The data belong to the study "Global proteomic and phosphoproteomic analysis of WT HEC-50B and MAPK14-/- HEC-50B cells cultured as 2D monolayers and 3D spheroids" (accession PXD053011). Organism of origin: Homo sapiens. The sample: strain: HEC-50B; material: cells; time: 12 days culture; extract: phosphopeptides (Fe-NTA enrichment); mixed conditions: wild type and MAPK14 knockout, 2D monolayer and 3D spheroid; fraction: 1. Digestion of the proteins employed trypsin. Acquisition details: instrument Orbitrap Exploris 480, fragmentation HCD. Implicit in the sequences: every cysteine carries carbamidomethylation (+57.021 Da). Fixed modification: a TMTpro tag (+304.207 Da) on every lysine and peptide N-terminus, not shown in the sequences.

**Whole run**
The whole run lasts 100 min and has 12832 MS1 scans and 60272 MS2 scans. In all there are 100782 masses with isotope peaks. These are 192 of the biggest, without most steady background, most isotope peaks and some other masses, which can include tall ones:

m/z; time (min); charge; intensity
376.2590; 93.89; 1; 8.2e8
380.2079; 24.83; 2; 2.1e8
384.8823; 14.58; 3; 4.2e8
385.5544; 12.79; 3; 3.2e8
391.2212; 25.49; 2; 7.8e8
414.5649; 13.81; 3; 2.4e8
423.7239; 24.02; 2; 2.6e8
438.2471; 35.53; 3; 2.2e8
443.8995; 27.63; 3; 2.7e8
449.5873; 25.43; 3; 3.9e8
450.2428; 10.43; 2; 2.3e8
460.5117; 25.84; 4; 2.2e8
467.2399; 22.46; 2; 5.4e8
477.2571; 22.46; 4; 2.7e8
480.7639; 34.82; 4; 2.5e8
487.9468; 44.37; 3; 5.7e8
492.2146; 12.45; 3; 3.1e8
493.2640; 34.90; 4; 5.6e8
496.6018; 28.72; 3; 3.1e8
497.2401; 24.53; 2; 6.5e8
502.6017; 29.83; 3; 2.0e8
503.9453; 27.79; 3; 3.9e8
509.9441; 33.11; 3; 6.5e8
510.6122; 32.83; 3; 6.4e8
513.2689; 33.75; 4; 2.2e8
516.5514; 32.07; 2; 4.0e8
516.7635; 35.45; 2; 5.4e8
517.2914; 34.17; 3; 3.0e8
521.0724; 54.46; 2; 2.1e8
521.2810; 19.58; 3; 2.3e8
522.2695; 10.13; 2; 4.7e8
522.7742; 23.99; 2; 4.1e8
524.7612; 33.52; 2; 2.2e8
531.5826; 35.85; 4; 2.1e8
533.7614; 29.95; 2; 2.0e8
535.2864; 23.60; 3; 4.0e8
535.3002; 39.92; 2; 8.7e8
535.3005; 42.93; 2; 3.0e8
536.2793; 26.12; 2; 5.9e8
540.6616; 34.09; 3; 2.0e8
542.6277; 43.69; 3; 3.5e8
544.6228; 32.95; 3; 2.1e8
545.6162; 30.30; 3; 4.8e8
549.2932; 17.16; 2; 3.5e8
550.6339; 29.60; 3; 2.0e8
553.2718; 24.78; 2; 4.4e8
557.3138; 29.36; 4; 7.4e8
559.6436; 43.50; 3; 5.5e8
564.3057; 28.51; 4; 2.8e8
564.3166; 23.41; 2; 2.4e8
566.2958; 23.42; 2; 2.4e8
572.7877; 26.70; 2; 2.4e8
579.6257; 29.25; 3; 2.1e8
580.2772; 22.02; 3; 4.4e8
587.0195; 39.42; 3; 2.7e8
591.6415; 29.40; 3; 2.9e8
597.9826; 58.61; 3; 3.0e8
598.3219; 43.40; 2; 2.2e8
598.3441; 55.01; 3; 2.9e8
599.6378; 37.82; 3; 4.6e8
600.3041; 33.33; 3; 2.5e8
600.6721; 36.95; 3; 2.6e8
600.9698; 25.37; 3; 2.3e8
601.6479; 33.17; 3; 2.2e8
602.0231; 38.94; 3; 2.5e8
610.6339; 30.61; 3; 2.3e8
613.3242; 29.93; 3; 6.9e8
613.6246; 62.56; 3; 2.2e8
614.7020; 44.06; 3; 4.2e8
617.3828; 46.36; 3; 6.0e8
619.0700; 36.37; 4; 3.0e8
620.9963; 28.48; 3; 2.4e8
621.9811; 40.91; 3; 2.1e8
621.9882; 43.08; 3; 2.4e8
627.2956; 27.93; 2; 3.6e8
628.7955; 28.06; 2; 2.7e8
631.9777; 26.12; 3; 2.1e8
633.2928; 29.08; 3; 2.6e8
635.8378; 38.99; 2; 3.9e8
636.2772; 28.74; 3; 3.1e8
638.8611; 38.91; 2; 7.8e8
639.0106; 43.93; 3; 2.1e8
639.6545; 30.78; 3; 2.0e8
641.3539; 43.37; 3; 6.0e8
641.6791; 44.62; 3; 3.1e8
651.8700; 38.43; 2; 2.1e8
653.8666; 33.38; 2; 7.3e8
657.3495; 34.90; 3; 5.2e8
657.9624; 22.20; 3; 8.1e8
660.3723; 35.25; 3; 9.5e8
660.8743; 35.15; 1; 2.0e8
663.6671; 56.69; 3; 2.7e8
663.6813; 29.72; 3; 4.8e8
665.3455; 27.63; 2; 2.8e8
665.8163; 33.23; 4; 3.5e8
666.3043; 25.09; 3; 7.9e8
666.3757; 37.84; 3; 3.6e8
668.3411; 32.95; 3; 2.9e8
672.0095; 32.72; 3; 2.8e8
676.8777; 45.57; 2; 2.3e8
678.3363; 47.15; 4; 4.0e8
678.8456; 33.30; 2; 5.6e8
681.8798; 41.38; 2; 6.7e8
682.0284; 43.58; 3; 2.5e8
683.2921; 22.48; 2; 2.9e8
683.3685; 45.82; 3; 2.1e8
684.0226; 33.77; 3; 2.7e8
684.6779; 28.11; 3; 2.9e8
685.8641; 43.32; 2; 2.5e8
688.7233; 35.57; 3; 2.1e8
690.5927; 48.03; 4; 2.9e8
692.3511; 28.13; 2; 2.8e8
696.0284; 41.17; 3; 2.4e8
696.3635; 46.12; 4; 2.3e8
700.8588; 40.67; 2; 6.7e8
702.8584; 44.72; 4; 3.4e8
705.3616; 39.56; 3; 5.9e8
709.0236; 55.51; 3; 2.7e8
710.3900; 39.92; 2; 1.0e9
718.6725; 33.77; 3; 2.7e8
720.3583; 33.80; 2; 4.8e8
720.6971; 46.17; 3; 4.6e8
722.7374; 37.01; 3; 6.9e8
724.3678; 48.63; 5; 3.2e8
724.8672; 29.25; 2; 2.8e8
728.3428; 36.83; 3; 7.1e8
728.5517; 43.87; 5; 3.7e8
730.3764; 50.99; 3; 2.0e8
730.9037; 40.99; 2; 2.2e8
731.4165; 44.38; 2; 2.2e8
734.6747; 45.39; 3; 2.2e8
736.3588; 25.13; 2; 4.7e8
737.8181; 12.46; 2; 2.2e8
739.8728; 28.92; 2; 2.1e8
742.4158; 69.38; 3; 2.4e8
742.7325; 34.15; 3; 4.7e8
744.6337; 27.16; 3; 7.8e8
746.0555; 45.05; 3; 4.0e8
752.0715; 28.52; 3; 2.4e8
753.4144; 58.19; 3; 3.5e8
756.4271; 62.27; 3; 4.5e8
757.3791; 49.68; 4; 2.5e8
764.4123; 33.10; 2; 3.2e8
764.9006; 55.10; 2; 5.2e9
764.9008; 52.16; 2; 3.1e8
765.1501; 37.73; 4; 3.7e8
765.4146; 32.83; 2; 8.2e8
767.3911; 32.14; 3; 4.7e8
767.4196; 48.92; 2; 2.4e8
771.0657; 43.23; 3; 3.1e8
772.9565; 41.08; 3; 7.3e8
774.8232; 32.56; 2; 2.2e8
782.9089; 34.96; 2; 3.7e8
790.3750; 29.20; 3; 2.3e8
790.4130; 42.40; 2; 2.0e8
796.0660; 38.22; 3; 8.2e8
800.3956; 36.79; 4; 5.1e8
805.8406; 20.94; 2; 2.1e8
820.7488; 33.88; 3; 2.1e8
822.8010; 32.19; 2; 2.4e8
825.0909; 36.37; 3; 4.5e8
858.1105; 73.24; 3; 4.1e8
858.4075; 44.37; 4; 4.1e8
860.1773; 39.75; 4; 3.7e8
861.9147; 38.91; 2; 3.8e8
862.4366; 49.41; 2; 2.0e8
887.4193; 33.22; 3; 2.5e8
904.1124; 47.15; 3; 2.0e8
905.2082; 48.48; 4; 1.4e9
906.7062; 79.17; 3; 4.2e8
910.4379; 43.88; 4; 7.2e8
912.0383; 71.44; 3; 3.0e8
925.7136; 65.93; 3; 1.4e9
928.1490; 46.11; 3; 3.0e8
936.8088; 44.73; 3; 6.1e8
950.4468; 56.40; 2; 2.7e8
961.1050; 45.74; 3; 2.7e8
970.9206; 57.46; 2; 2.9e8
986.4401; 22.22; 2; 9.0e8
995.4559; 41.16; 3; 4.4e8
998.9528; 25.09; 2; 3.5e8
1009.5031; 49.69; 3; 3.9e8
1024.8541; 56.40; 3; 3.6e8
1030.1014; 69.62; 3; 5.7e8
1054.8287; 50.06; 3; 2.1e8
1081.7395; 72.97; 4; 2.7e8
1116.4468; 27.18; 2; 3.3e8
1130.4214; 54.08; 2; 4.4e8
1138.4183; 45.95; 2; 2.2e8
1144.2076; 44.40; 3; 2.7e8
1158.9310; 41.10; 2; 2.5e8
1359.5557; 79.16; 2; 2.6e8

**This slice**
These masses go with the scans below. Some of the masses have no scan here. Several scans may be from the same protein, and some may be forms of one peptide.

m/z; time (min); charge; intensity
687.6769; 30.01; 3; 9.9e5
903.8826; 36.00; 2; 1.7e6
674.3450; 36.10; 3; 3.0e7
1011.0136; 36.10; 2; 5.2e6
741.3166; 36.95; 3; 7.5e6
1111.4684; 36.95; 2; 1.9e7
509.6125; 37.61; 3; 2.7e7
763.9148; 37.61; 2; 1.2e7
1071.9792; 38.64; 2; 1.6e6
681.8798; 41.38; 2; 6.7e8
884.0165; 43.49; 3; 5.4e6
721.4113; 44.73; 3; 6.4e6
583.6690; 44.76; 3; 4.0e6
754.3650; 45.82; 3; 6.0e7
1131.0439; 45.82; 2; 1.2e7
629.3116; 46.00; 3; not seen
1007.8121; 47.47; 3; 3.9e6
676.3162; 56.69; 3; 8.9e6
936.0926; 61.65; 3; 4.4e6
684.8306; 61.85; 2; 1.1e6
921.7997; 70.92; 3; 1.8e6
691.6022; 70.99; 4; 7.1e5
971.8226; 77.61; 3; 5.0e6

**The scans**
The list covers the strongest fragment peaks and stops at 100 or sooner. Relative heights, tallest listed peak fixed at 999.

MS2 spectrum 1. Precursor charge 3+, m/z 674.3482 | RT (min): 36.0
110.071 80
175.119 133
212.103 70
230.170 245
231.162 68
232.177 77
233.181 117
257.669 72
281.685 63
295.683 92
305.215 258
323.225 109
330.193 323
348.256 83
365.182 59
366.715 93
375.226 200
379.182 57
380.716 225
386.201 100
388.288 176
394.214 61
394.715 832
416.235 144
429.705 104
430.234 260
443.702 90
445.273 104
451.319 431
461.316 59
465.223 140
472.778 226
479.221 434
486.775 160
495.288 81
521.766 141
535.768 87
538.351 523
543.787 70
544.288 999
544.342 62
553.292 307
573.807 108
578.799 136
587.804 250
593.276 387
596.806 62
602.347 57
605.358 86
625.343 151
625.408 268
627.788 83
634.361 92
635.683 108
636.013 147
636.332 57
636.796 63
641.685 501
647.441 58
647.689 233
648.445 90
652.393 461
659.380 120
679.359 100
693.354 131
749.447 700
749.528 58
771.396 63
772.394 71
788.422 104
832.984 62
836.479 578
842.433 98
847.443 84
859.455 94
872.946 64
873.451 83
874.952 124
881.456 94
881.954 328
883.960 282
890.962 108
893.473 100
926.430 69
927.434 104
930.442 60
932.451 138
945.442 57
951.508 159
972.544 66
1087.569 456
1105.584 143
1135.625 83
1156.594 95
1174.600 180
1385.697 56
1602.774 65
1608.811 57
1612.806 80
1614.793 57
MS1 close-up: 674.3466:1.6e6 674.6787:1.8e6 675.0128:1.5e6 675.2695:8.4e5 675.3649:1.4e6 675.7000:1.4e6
Identified fragments:
451.319: y1
538.351: y2
652.393: y3
749.447: y4
375.226: y4++
836.479: y5
951.508: y6
1135.625: y8
461.316: b1
231.162: b1++
295.683: b2++
379.182: b3++
443.702: b4++
479.221: b5++
535.768: b6++
593.276: b7++
636.796: b8++
366.715: y4-NH3++
659.380: b3-H3PO4
330.193: b3-H3PO4++
788.422: b4-H3PO4
394.715: b4-H3PO4++
859.455: b5-H3PO4
430.234: b5-H3PO4++
972.544: b6-H3PO4
486.775: b6-H3PO4++
1087.569: b7-H3PO4
544.288: b7-H3PO4++
1174.600: b8-H3PO4
587.804: b8-H3PO4++
627.788: b8-H2O++
636.332: b9-H3PO4++
1385.697: b10-H3PO4
693.354: b10-H3PO4++
641.685: p-H3PO4+++
212.103: int PN
305.215: cleaved tag
Candidate: RES(+79.97)EALDSPNSK, 0.99
From: Ataxin-1-like (ATXN1L, P0C7T5)

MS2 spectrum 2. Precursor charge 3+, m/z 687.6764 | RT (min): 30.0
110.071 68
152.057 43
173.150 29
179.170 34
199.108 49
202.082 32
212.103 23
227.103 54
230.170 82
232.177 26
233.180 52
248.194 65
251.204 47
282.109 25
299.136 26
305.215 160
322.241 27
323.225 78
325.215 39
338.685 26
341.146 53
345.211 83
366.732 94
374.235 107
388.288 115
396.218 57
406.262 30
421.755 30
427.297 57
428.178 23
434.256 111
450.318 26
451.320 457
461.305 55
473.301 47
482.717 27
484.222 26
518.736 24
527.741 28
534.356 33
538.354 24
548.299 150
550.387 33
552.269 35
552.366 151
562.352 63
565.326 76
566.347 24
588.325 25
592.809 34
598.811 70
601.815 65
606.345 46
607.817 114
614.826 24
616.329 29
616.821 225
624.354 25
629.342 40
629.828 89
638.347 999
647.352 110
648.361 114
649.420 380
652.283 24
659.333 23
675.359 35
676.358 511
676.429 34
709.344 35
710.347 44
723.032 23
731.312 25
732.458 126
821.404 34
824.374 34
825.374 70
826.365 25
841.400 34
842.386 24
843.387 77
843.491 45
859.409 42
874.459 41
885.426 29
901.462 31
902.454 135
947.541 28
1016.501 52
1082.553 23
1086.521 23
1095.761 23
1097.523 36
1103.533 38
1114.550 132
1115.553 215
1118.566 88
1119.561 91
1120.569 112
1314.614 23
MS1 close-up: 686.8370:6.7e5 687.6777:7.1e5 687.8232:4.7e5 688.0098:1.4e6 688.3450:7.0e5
Identified fragments:
451.320: y1
552.366: y2
649.420: y3
325.215: y3++
434.256: b1
548.299: b2
676.358: b3
902.454: b5
1016.501: b6
1103.533: b7
534.356: y2-H2O
732.458: y4-H3PO4
366.732: y4-H3PO4++
947.541: y6-H3PO4
659.333: b3-NH3
885.426: b5-NH3
1314.614: b9-H3PO4
406.262: a1
648.361: a3
874.459: a5
341.146: int PEN
428.178: int PENS
305.215: cleaved tag
Candidate: ENQPENSQT(+79.97)PTK, 0.99
From: Cell division cycle protein 20 homolog (CDC20, Q12834)

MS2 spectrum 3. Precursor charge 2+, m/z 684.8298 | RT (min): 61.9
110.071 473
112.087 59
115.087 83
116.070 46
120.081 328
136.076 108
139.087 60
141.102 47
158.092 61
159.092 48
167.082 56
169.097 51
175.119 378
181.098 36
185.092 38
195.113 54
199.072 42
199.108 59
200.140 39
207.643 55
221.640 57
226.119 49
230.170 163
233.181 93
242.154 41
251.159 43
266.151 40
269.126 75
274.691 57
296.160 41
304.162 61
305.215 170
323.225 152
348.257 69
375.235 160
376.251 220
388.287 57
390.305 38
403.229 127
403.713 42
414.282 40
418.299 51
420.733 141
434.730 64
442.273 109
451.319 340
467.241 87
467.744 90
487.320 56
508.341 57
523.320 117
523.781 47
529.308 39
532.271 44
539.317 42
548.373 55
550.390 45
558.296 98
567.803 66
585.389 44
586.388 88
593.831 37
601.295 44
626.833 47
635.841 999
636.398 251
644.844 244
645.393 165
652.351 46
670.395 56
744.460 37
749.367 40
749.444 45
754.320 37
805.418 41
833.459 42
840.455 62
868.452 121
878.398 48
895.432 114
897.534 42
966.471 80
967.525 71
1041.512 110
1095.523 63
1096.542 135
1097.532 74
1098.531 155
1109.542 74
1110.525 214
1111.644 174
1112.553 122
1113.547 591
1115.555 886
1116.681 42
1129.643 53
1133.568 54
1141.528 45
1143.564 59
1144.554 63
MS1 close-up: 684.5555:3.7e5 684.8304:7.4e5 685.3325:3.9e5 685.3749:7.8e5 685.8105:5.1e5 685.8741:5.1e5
Identified fragments:
175.119: y1
304.162: y2
403.229: y3
532.271: y4
376.251: b1
523.320: b2
670.395: b3
158.092: y1-NH3
601.295: y5-H3PO4
895.432: y7-H3PO4
868.452: b5-H3PO4
967.525: b6-H3PO4
348.257: a1
635.841: p-H3PO4++
112.087: imm. R-NH3
120.081: imm. F
305.215: cleaved tag
Candidate: AFFS(+79.97)EVER, 0.99
From: Proliferation-associated protein 2G4 (PA2G4, Q9UQ80)

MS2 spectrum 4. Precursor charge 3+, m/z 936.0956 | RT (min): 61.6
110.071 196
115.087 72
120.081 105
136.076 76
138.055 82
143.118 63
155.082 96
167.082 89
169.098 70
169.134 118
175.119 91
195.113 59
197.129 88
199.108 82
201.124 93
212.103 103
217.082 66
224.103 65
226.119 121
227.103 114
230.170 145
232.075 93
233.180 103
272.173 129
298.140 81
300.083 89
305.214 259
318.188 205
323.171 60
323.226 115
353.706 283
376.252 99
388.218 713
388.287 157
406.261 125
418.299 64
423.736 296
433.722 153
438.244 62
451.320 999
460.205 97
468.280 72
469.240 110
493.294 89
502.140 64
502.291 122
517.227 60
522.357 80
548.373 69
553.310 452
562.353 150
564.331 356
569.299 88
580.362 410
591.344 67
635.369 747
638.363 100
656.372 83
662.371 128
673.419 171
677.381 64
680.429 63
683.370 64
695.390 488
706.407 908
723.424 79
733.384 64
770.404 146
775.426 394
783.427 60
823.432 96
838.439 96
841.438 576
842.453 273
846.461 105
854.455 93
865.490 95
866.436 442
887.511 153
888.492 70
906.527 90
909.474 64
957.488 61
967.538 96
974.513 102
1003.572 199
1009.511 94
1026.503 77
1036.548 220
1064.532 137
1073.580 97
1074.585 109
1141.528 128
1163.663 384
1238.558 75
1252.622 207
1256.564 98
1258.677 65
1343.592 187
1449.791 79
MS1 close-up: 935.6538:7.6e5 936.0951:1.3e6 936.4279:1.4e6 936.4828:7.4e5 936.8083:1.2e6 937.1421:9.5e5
Identified fragments:
451.320: y1
580.362: y2
695.390: y3
842.453: y4
957.488: y5
406.261: b1
493.294: b2
564.331: b3
635.369: b4
706.407: b5
866.436: b6
1036.548: b8
1252.622: b10
562.353: y2-H2O
677.381: y3-H2O
1026.503: y6-H3PO4
1141.528: y7-H3PO4
1256.564: y8-H3PO4
1343.592: y9-H3PO4
838.439: a6
120.081: imm. F
305.214: cleaved tag
Candidate: TSAAACAVTDLSDDS(+79.97)DFDEK, 0.98
From: Something about silencing protein 10 (UTP3, Q9NQZ2)

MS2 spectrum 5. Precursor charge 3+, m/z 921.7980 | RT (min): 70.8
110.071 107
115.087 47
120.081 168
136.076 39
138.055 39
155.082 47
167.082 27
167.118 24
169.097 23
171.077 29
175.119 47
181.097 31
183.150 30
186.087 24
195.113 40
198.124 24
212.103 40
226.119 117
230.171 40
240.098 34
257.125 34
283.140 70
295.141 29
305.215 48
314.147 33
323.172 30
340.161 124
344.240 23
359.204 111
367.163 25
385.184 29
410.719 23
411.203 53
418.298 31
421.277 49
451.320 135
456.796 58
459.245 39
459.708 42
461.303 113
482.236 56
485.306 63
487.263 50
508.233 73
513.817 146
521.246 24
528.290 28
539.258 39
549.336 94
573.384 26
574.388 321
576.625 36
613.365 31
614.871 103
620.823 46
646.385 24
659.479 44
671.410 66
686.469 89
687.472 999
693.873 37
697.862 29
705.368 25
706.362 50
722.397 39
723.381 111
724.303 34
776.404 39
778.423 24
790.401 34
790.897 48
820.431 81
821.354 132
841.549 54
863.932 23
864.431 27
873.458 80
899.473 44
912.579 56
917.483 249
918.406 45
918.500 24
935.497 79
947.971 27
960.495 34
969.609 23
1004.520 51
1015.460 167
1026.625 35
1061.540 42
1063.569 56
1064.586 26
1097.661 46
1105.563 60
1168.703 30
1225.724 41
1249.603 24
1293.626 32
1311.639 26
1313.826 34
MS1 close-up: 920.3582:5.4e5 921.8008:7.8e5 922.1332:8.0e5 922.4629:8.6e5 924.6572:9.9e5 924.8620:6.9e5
Identified fragments:
175.119: y1
359.204: y3
724.303: y6
821.354: y7
918.406: y8
459.708: y8++
1015.460: y9
508.233: y9++
461.303: b2
574.388: b3
687.472: b4
841.549: b6
912.579: b7
969.609: b8
1026.625: b9
1097.661: b10
1168.703: b11
1225.724: b12
723.381: y7-H3PO4
820.431: y8-H3PO4
410.719: y8-H3PO4++
917.483: y9-H3PO4
459.245: y9-H3PO4++
1004.520: y10-H3PO4
1105.563: y11-H3PO4
1293.626: y13-H3PO4
659.479: a4
155.082: int PG
167.118: int PP-CO
186.087: int GAG
195.113: int PP
226.119: int PGA
257.125: int AGGA
283.140: int PGAG
340.161: int PGAGG
120.081: imm. F
305.215: cleaved tag
Candidate: GVLLPGAGGAAGFGMTSPPPPTS(+79.97)PSR, 0.90; or GVLLPGAGGAAGFGMTSPPPPT(+79.97)SPSR, 0.05
Same sequence; the site is what is uncertain.
From: E1A-binding protein p400 (EP400, Q96L91) (or a close relative)

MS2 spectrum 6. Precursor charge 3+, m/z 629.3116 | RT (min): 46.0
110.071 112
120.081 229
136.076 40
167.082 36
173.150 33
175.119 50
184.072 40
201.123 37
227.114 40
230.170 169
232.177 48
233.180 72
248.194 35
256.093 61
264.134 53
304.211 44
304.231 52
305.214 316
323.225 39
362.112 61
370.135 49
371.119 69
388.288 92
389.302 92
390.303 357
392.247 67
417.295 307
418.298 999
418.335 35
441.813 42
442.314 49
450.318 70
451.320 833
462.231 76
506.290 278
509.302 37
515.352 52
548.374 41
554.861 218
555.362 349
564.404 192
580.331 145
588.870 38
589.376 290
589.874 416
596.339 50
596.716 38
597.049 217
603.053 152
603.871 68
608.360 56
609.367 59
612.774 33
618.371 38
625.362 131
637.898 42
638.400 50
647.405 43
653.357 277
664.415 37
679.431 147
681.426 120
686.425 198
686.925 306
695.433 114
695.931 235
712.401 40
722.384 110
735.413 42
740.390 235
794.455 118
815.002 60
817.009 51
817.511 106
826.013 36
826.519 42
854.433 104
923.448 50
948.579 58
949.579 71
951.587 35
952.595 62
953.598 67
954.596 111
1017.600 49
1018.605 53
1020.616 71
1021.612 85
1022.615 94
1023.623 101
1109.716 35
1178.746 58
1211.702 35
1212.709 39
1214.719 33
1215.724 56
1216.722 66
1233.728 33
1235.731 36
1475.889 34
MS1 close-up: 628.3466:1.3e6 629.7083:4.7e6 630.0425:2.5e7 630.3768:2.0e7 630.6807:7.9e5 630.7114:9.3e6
Identified fragments:
451.320: y1
564.404: y2
679.431: y3
794.455: y4
392.247: b1
506.290: b2
653.357: b3
740.390: b4
854.433: b5
722.384: b4-H2O
923.448: b6-H3PO4
625.362: a3
120.081: imm. F
305.214: cleaved tag
Candidate: SNFSNS(+79.97)ADDIK, 0.99
From: Chromobox protein homolog 5 (CBX5, P45973)

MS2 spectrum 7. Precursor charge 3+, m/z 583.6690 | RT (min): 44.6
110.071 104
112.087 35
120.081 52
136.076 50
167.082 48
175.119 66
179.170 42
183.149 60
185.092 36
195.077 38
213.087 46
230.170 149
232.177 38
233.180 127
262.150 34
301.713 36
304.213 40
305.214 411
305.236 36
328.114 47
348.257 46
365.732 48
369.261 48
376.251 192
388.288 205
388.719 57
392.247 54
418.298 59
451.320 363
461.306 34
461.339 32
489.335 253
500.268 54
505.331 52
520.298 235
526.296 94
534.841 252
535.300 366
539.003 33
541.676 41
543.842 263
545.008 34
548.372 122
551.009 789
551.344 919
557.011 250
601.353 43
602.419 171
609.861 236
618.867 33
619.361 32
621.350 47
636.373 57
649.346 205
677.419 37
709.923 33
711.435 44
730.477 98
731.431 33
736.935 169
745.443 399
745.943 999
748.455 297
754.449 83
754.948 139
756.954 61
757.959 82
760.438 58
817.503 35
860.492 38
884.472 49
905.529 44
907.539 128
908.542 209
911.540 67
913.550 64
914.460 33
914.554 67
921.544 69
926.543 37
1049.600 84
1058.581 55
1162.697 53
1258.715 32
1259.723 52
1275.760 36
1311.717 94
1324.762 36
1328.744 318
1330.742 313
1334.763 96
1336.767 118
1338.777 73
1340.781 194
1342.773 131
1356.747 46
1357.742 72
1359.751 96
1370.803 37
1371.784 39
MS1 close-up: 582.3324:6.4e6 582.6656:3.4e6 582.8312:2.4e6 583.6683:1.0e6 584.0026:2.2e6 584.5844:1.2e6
Identified fragments:
451.320: y1
304.213: y2++
376.251: b1
489.335: b2
602.419: b3
730.477: b4
817.503: b5
677.419: y3-NH3
748.455: y4-NH3
921.544: y6-H3PO4
1049.600: y7-H3PO4
1275.760: y9-H3PO4
348.257: a1
461.339: a2
551.009: p-H3PO4+++
112.087: imm. R-NH3
305.214: cleaved tag
551.344: p-H3PO4+++ M+1
Candidate: ALLQSS(+79.97)ASRK, 0.70; or ALLQS(+79.97)SASRK, 0.15; or ALLQSSAS(+79.97)RK, 0.15
Same sequence; the site is what is uncertain.
From: Proliferation-associated protein 2G4 (PA2G4, Q9UQ80)

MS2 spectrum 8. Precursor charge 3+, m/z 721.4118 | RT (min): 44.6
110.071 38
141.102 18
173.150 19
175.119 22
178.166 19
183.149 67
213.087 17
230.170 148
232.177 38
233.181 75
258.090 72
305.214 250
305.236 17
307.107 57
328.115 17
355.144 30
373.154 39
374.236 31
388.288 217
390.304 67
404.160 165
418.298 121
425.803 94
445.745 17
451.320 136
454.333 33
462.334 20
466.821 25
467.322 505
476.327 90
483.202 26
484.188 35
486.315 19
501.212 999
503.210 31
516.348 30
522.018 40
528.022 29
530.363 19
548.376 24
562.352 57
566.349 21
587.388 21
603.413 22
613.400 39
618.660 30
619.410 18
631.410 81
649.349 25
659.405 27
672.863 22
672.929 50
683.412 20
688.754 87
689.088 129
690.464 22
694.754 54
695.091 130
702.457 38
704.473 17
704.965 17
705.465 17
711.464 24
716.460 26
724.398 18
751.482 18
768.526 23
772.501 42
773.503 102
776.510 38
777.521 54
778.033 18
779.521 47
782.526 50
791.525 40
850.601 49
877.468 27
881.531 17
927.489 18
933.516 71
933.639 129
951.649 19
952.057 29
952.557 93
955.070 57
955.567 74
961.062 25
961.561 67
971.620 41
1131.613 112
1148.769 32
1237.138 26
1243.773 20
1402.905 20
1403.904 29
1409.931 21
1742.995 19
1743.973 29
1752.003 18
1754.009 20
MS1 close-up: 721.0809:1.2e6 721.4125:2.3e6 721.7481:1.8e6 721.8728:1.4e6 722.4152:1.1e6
Identified fragments:
307.107: y2
404.160: y3
501.212: y4
933.516: y5
1131.613: y7
418.298: b1
850.601: b2
425.803: b2++
483.202: y4-H2O
484.188: y4-NH3
933.639: b3-H3PO4
467.322: b3-H3PO4++
782.526: b6-H3PO4++
390.304: a1
688.754: p-H3PO4+++
258.090: int PC
355.144: int PPC
530.363: int KP
613.400: int PTK-H2O
631.410: int PTK
305.214: cleaved tag
689.088: p-H3PO4+++ M+1
Candidate: LKT(+79.97)PTKPPCQ, 0.98
From: E1A-binding protein p400 (EP400, Q96L91)

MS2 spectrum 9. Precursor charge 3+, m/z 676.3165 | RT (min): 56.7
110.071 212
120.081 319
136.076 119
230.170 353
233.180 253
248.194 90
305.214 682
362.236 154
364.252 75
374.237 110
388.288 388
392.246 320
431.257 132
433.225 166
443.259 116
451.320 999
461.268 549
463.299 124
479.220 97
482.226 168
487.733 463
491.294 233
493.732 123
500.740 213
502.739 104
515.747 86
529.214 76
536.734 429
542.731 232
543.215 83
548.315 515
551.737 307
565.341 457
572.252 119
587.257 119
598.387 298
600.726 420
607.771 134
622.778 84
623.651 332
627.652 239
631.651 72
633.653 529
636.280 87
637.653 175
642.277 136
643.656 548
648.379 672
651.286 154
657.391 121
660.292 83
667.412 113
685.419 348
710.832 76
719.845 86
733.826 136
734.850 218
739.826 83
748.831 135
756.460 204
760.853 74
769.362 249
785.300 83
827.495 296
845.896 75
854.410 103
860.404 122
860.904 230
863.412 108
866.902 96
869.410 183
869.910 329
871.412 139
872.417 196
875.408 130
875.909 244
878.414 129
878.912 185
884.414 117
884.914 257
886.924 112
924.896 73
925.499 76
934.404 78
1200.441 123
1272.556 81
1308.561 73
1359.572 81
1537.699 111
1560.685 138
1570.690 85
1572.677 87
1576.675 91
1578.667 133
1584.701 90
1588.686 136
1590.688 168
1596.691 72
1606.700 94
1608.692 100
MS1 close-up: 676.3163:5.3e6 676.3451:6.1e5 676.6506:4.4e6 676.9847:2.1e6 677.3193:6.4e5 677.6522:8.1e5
Identified fragments: no ion series assigned
Candidate: not identified

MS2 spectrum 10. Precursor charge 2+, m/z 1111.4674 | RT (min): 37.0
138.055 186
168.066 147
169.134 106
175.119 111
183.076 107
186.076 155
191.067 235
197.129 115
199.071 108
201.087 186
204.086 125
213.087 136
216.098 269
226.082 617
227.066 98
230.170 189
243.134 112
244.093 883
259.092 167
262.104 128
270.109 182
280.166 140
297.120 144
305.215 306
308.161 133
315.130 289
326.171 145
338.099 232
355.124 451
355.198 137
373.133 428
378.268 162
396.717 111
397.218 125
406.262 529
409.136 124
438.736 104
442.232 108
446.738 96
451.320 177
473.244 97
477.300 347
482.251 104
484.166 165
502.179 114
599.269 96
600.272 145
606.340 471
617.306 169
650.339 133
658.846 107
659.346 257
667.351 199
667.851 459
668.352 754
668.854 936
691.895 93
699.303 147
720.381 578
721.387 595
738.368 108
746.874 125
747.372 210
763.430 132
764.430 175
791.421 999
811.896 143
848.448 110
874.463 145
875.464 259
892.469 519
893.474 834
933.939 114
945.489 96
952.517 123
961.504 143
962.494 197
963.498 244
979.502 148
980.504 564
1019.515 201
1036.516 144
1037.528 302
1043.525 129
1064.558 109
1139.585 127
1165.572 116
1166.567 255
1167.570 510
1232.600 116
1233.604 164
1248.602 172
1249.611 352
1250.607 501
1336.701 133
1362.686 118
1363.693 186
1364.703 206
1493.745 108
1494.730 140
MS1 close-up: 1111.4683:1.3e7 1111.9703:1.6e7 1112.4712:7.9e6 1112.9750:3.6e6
Identified fragments:
191.067: y2
262.104: y3
406.262: b1
477.300: b2
606.340: b3
720.381: b4
791.421: b5
892.469: b6
979.502: b7
1036.516: b8
1165.572: b9
244.093: y3-H2O
373.133: y4-H2O
874.463: b6-H2O
1248.602: b10-H3PO4
378.268: a1
763.430: a5
297.120: int AEN-H2O
315.130: int AEN
502.179: int EENE
305.215: cleaved tag
Candidate: TAENATSGET(+79.97)LEENEAGD, 0.99
From: Proliferation-associated protein 2G4 (PA2G4, Q9UQ80)

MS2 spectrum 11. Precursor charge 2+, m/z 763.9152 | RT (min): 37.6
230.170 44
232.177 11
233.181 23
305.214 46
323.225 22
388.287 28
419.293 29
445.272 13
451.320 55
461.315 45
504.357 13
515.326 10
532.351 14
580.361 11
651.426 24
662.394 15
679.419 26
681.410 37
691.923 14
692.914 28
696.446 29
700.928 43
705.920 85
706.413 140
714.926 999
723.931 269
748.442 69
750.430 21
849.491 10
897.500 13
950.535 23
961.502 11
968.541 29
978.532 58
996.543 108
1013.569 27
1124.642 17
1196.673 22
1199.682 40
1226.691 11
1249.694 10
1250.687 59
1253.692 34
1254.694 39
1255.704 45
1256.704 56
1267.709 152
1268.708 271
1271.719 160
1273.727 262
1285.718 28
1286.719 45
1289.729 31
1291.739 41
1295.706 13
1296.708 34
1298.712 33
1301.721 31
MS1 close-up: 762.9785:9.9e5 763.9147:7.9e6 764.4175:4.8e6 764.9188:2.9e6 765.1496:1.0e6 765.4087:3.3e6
Identified fragments:
451.320: y1
580.361: y2
681.410: y3
461.315: b1
532.351: b2
679.419: b3
750.430: y4-H3PO4
897.500: y5-H3PO4
968.541: y6-H3PO4
515.326: b2-NH3
662.394: b3-NH3
748.442: b4-H3PO4
849.491: b5-H3PO4
978.532: b6-H3PO4
504.357: a2
651.426: a3
714.926: p-H3PO4++
305.214: cleaved tag
Candidate: RAFS(+79.97)TEK, 0.98
From: Actin-related protein 10 (ACTR10, Q9NZ32)

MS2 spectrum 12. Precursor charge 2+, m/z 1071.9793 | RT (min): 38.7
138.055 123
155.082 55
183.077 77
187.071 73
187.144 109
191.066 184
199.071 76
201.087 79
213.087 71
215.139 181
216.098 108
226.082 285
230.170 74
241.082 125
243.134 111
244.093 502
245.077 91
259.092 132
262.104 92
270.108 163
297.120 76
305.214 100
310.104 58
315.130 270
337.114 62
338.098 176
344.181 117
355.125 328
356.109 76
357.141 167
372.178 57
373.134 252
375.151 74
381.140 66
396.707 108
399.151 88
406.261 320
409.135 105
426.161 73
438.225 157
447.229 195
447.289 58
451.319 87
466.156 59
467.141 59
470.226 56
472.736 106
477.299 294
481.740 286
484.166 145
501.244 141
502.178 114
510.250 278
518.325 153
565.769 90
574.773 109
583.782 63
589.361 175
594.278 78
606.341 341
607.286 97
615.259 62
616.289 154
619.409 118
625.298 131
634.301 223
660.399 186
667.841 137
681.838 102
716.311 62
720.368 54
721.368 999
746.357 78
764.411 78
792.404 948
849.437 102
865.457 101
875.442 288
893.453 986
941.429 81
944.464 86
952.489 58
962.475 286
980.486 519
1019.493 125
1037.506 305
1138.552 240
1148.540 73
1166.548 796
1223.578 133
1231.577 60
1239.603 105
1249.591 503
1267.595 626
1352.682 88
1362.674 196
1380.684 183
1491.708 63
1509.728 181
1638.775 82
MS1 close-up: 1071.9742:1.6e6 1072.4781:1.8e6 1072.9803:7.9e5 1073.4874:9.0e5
Against scan 10, the neutral mass is about 78.98 Da lighter. Recurring here: that scan's b1, b2, b3, y2 and y3.
Identified fragments:
191.066: y2
262.104: y3
406.261: b1
477.299: b2
606.341: b3
721.368: b4
792.404: b5
893.453: b6
980.486: b7
1037.506: b8
1166.548: b9
1267.595: b10
1380.684: b11
1509.728: b12
1638.775: b13
244.093: y3-H2O
373.134: y4-H2O
875.442: b6-H2O
962.475: b7-H2O
1019.493: b8-H2O
1148.540: b9-H2O
1249.591: b10-H2O
1362.674: b11-H2O
1491.708: b12-H2O
764.411: a5
865.457: a6
952.489: a7
1138.552: a9
1239.603: a10
1352.682: a11
183.077: int AE-H2O
187.071: int N(+0.98)A
187.144: int TL-CO
201.087: int AE
215.139: int TL
241.082: int EE-H2O
243.134: int LE
245.077: int EN(+0.98)
259.092: int EE
297.120: int NEA-H2O
315.130: int NEA
344.181: int ETL
372.178: int LEE
375.151: int N(+0.98)ATS
502.178: int EENE
305.214: cleaved tag
Candidate: TAEN(+0.98)ATSGETLEENEAGD, 0.99
From: Proliferation-associated protein 2G4 (PA2G4, Q9UQ80)

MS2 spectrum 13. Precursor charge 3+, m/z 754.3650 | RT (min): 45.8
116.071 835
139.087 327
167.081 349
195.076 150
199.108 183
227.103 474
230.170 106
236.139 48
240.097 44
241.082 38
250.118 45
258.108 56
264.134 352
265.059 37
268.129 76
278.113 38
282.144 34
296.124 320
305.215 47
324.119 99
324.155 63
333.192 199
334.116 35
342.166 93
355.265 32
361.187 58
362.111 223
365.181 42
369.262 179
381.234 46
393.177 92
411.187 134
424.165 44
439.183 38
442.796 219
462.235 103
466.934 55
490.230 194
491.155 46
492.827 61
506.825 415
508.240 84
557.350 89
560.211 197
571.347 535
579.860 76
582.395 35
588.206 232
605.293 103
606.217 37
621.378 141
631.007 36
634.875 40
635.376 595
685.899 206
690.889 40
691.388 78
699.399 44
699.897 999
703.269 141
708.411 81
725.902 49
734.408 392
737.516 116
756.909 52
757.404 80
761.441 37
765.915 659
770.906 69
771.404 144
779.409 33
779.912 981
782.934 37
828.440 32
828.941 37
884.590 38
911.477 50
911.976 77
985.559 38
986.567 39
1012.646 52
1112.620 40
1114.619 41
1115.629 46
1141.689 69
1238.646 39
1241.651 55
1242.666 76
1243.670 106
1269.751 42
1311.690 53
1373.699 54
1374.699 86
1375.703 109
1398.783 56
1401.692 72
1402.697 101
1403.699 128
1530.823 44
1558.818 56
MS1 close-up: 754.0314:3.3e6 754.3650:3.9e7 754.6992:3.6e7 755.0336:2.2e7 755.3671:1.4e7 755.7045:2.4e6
Identified fragments:
116.071: y1
342.166: y3
606.217: y5
703.269: y6
737.516: b1
369.262: b1++
884.590: b2
442.796: b2++
1012.646: b3
506.825: b3++
1141.689: b4
571.347: b4++
1269.751: b5
635.376: b5++
1398.783: b6
699.897: b6++
1558.818: b7
779.912: b7++
828.440: b8++
227.103: y2-H2O
324.155: y3-H2O
411.187: y4-H3PO4
491.155: y4-H2O
508.240: y5-H3PO4
588.206: y5-H2O
605.293: y6-H3PO4
690.889: b6-H2O++
691.388: b6-NH3++
770.906: b7-H2O++
771.404: b7-NH3++
911.477: b10-H3PO4++
1530.823: a7
240.097: int QE-H2O
258.108: int QE
265.059: int PS(+79.97)
362.111: int PPS(+79.97)
305.215: cleaved tag
828.941: b8++ M+1
911.976: b10-H3PO4++ M+1
Candidate: KFQEQECPPS(+79.97)PEP, 0.99
From: Ras-related protein R-Ras2 (RRAS2, P62070)

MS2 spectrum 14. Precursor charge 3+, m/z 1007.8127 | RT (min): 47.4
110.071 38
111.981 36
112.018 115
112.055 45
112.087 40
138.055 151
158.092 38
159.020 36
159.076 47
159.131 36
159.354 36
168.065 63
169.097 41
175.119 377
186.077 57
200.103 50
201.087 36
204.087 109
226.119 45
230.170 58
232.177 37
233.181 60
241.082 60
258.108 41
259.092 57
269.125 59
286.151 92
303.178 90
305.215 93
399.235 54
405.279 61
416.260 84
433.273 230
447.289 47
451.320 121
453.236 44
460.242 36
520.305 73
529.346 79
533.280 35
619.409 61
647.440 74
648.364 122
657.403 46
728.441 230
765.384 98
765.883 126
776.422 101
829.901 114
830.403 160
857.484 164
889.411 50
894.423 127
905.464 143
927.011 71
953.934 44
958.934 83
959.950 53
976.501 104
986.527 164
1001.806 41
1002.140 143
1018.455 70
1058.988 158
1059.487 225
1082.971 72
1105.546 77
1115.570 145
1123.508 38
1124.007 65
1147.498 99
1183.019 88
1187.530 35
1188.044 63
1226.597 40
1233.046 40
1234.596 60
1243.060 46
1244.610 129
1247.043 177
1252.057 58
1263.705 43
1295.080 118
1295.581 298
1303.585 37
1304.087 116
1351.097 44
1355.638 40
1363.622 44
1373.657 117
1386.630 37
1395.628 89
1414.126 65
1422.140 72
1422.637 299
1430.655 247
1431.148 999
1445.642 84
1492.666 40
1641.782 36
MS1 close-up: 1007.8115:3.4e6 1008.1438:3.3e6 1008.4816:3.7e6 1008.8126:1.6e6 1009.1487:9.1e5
Identified fragments:
175.119: y1
303.178: y2
416.260: y3
529.346: y4
657.403: y5
728.441: y6
857.484: y7
986.527: y8
1115.570: y9
1244.610: y10
1373.657: y11
765.384: y12++
829.901: y13++
894.423: y14++
1058.988: y17++
1123.508: y18++
1187.530: y19++
1295.080: y21++
433.273: b1
520.305: b2
648.364: b3
776.422: b4
905.464: b5
976.501: b6
1105.546: b7
1234.596: b8
1363.622: b9
1492.666: b10
889.411: b12++
953.934: b13++
1018.455: b14++
1082.971: b15++
1147.498: b16++
1183.019: b17++
1247.043: b18++
1303.585: b19++
158.092: y1-NH3
286.151: y2-NH3
399.235: y3-NH3
1226.597: y10-H2O
1355.638: y11-H2O
1641.782: y13-NH3
1243.060: y20-NH3++
405.279: a1
1001.806: p-H2O+++
1002.140: p-NH3+++
200.103: int AQ
201.087: int EA
241.082: int EE-H2O
258.108: int QE
259.092: int EE
112.087: imm. R-NH3
305.215: cleaved tag
765.883: y12++ M+1
830.403: y13++ M+1
1059.487: y17++ M+1
1124.007: y18++ M+1
1295.581: y21++ M+1
Candidate: QSQQEAEEEEREEEEEAQIIQR, 0.99
From: Something about silencing protein 10 (UTP3, Q9NQZ2)

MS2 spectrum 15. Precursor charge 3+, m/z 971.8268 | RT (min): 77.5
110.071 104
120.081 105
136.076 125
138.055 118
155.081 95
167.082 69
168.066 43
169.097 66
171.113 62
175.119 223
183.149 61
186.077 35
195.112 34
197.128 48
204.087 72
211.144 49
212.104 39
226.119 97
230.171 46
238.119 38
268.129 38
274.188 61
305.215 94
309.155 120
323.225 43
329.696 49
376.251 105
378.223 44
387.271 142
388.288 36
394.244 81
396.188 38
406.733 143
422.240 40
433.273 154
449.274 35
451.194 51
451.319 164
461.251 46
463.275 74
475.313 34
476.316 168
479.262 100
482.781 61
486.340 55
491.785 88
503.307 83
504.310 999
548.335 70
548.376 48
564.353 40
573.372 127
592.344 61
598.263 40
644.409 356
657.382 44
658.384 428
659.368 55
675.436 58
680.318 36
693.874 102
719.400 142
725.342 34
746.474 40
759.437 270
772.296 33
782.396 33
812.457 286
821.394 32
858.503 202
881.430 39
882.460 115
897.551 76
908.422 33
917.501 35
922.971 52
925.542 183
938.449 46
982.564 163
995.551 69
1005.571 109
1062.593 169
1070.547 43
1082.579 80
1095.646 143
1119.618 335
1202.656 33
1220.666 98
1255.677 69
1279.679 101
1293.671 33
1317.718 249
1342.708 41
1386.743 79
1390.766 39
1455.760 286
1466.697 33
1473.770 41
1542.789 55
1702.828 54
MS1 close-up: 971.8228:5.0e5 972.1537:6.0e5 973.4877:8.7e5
Identified fragments:
175.119: y1
274.188: y2
387.271: y3
486.340: y4
573.372: y5
644.409: y6
759.437: y7
858.503: y8
1005.571: y9
1062.593: y10
1119.618: y11
1220.666: y12
1317.718: y13
376.251: b1
433.273: b2
504.310: b3
658.384: b5
812.457: b7
925.542: b8
982.564: b9
1095.646: b10
1255.677: b11
1342.708: b12
1202.656: y12-H2O
1386.743: y14-H3PO4
1466.697: y14-H2O
693.874: y14-H3PO4++
1473.770: y15-H3PO4
476.316: a3
897.551: a8
155.081: int PG
169.097: int AP
171.113: int GL
212.104: int GPG
226.119: int GAP
309.155: int PGPG
422.240: int PGPGL
479.262: int PGPGLG
120.081: imm. F
305.215: cleaved tag
Candidate: AGAPGPGLGLCSSS(+79.97)PTGGFVDASVLVR, 0.95
From: E1A-binding protein p400 (EP400, Q96L91)

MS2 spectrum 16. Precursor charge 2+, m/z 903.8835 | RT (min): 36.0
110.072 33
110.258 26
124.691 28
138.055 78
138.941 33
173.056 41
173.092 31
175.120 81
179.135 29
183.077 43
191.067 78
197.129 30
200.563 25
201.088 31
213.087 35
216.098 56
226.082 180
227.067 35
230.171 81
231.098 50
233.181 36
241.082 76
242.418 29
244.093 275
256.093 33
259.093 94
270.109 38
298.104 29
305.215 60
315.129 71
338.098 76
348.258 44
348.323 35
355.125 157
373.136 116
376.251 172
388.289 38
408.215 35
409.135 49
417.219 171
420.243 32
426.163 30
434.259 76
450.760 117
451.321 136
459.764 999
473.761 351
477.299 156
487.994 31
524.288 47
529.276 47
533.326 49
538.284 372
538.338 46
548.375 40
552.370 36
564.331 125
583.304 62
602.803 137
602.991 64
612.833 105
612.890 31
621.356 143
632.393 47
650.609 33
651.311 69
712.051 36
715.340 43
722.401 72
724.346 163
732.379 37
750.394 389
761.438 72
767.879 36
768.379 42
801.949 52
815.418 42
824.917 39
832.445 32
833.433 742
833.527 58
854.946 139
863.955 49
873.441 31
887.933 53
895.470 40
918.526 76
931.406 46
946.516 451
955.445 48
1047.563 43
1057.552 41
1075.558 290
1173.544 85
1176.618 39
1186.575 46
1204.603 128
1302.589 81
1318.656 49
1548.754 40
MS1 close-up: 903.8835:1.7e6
Relative to scan 10, this peptide measures about 415.17 Da lighter. Recurring here: that scan's y2. Shifted by that mass: that scan's b5 to 376.251 (b1 here), b6 to 477.299 (b2 here), b7 to 564.331 (b3 here), b8 to 621.356 (b4 here), b9 to 750.394 (b5 here).
Identified fragments:
191.067: y2
376.251: b1
477.299: b2
564.331: b3
621.356: b4
750.394: b5
931.406: b6
1173.544: b8
1302.589: b9
173.056: y2-H2O
244.093: y3-H2O
373.136: y4-H2O
732.379: b5-H2O
833.433: b6-H3PO4
946.516: b7-H3PO4
1075.558: b8-H3PO4
1204.603: b9-H3PO4
1318.656: b10-H3PO4
348.258: a1
722.401: a5
315.129: int NEA
305.215: cleaved tag
Candidate: ATSGET(+79.97)LEENEAGD, 0.99
From: Proliferation-associated protein 2G4 (PA2G4, Q9UQ80)

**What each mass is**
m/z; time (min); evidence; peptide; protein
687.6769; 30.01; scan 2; ENQPENSQT(+79.97)PTK; CDC20
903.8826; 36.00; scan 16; ATSGET(+79.97)LEENEAGD; PA2G4
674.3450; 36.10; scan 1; RES(+79.97)EALDSPNSK; ATXN1L
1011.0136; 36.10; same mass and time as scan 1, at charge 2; RES(+79.97)EALDSPNSK; ATXN1L
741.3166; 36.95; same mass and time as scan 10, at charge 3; TAENATSGET(+79.97)LEENEAGD; PA2G4
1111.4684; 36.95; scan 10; TAENATSGET(+79.97)LEENEAGD; PA2G4
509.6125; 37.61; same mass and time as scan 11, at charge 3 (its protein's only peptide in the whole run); RAFS(+79.97)TEK; ACTR10 (rests on one peptide)
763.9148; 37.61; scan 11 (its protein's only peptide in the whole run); RAFS(+79.97)TEK; ACTR10 (rests on one peptide)
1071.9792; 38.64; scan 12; TAEN(+0.98)ATSGETLEENEAGD; PA2G4
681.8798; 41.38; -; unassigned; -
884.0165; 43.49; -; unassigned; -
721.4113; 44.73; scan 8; LKT(+79.97)PTKPPCQ; EP400
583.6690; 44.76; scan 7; ALLQSS(+79.97)ASRK (site uncertain); PA2G4
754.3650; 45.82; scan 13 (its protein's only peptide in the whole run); KFQEQECPPS(+79.97)PEP; RRAS2 (rests on one peptide)
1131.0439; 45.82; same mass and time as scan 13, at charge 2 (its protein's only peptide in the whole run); KFQEQECPPS(+79.97)PEP; RRAS2 (rests on one peptide)
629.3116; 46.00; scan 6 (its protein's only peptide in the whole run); SNFSNS(+79.97)ADDIK; CBX5 (rests on one peptide)
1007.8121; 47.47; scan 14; QSQQEAEEEEREEEEEAQIIQR; UTP3
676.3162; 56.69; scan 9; unassigned; -
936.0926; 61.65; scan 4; TSAAACAVTDLSDDS(+79.97)DFDEK; UTP3
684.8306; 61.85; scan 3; AFFS(+79.97)EVER; PA2G4
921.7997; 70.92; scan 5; GVLLPGAGGAAGFGMTSPPPPTS(+79.97)PSR (site uncertain); EP400 (or a close relative)
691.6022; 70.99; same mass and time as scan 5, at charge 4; GVLLPGAGGAAGFGMTSPPPPTS(+79.97)PSR (site uncertain); EP400 (or a close relative)
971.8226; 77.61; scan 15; AGAPGPGLGLCSSS(+79.97)PTGGFVDASVLVR; EP400

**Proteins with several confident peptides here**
- Scans 3, 7, 10, 12 and 16: 4 peptides of Proliferation-associated protein 2G4 (PA2G4, Q9UQ80). These scans cover residues 264-271, 356-365 and 377-394 of its 394 residues.
- Scans 4 and 14: 2 peptides of Something about silencing protein 10 (UTP3, Q9NQZ2). These scans cover residues 149-170 and 354-373 of its 479 residues.
- Scans 5, 8 and 15: 3 peptides of E1A-binding protein p400 (EP400, Q96L91). These scans cover residues 152-178, 299-324 and 3150-3159 of its 3159 residues. 1 of the peptides could also come from a close relative.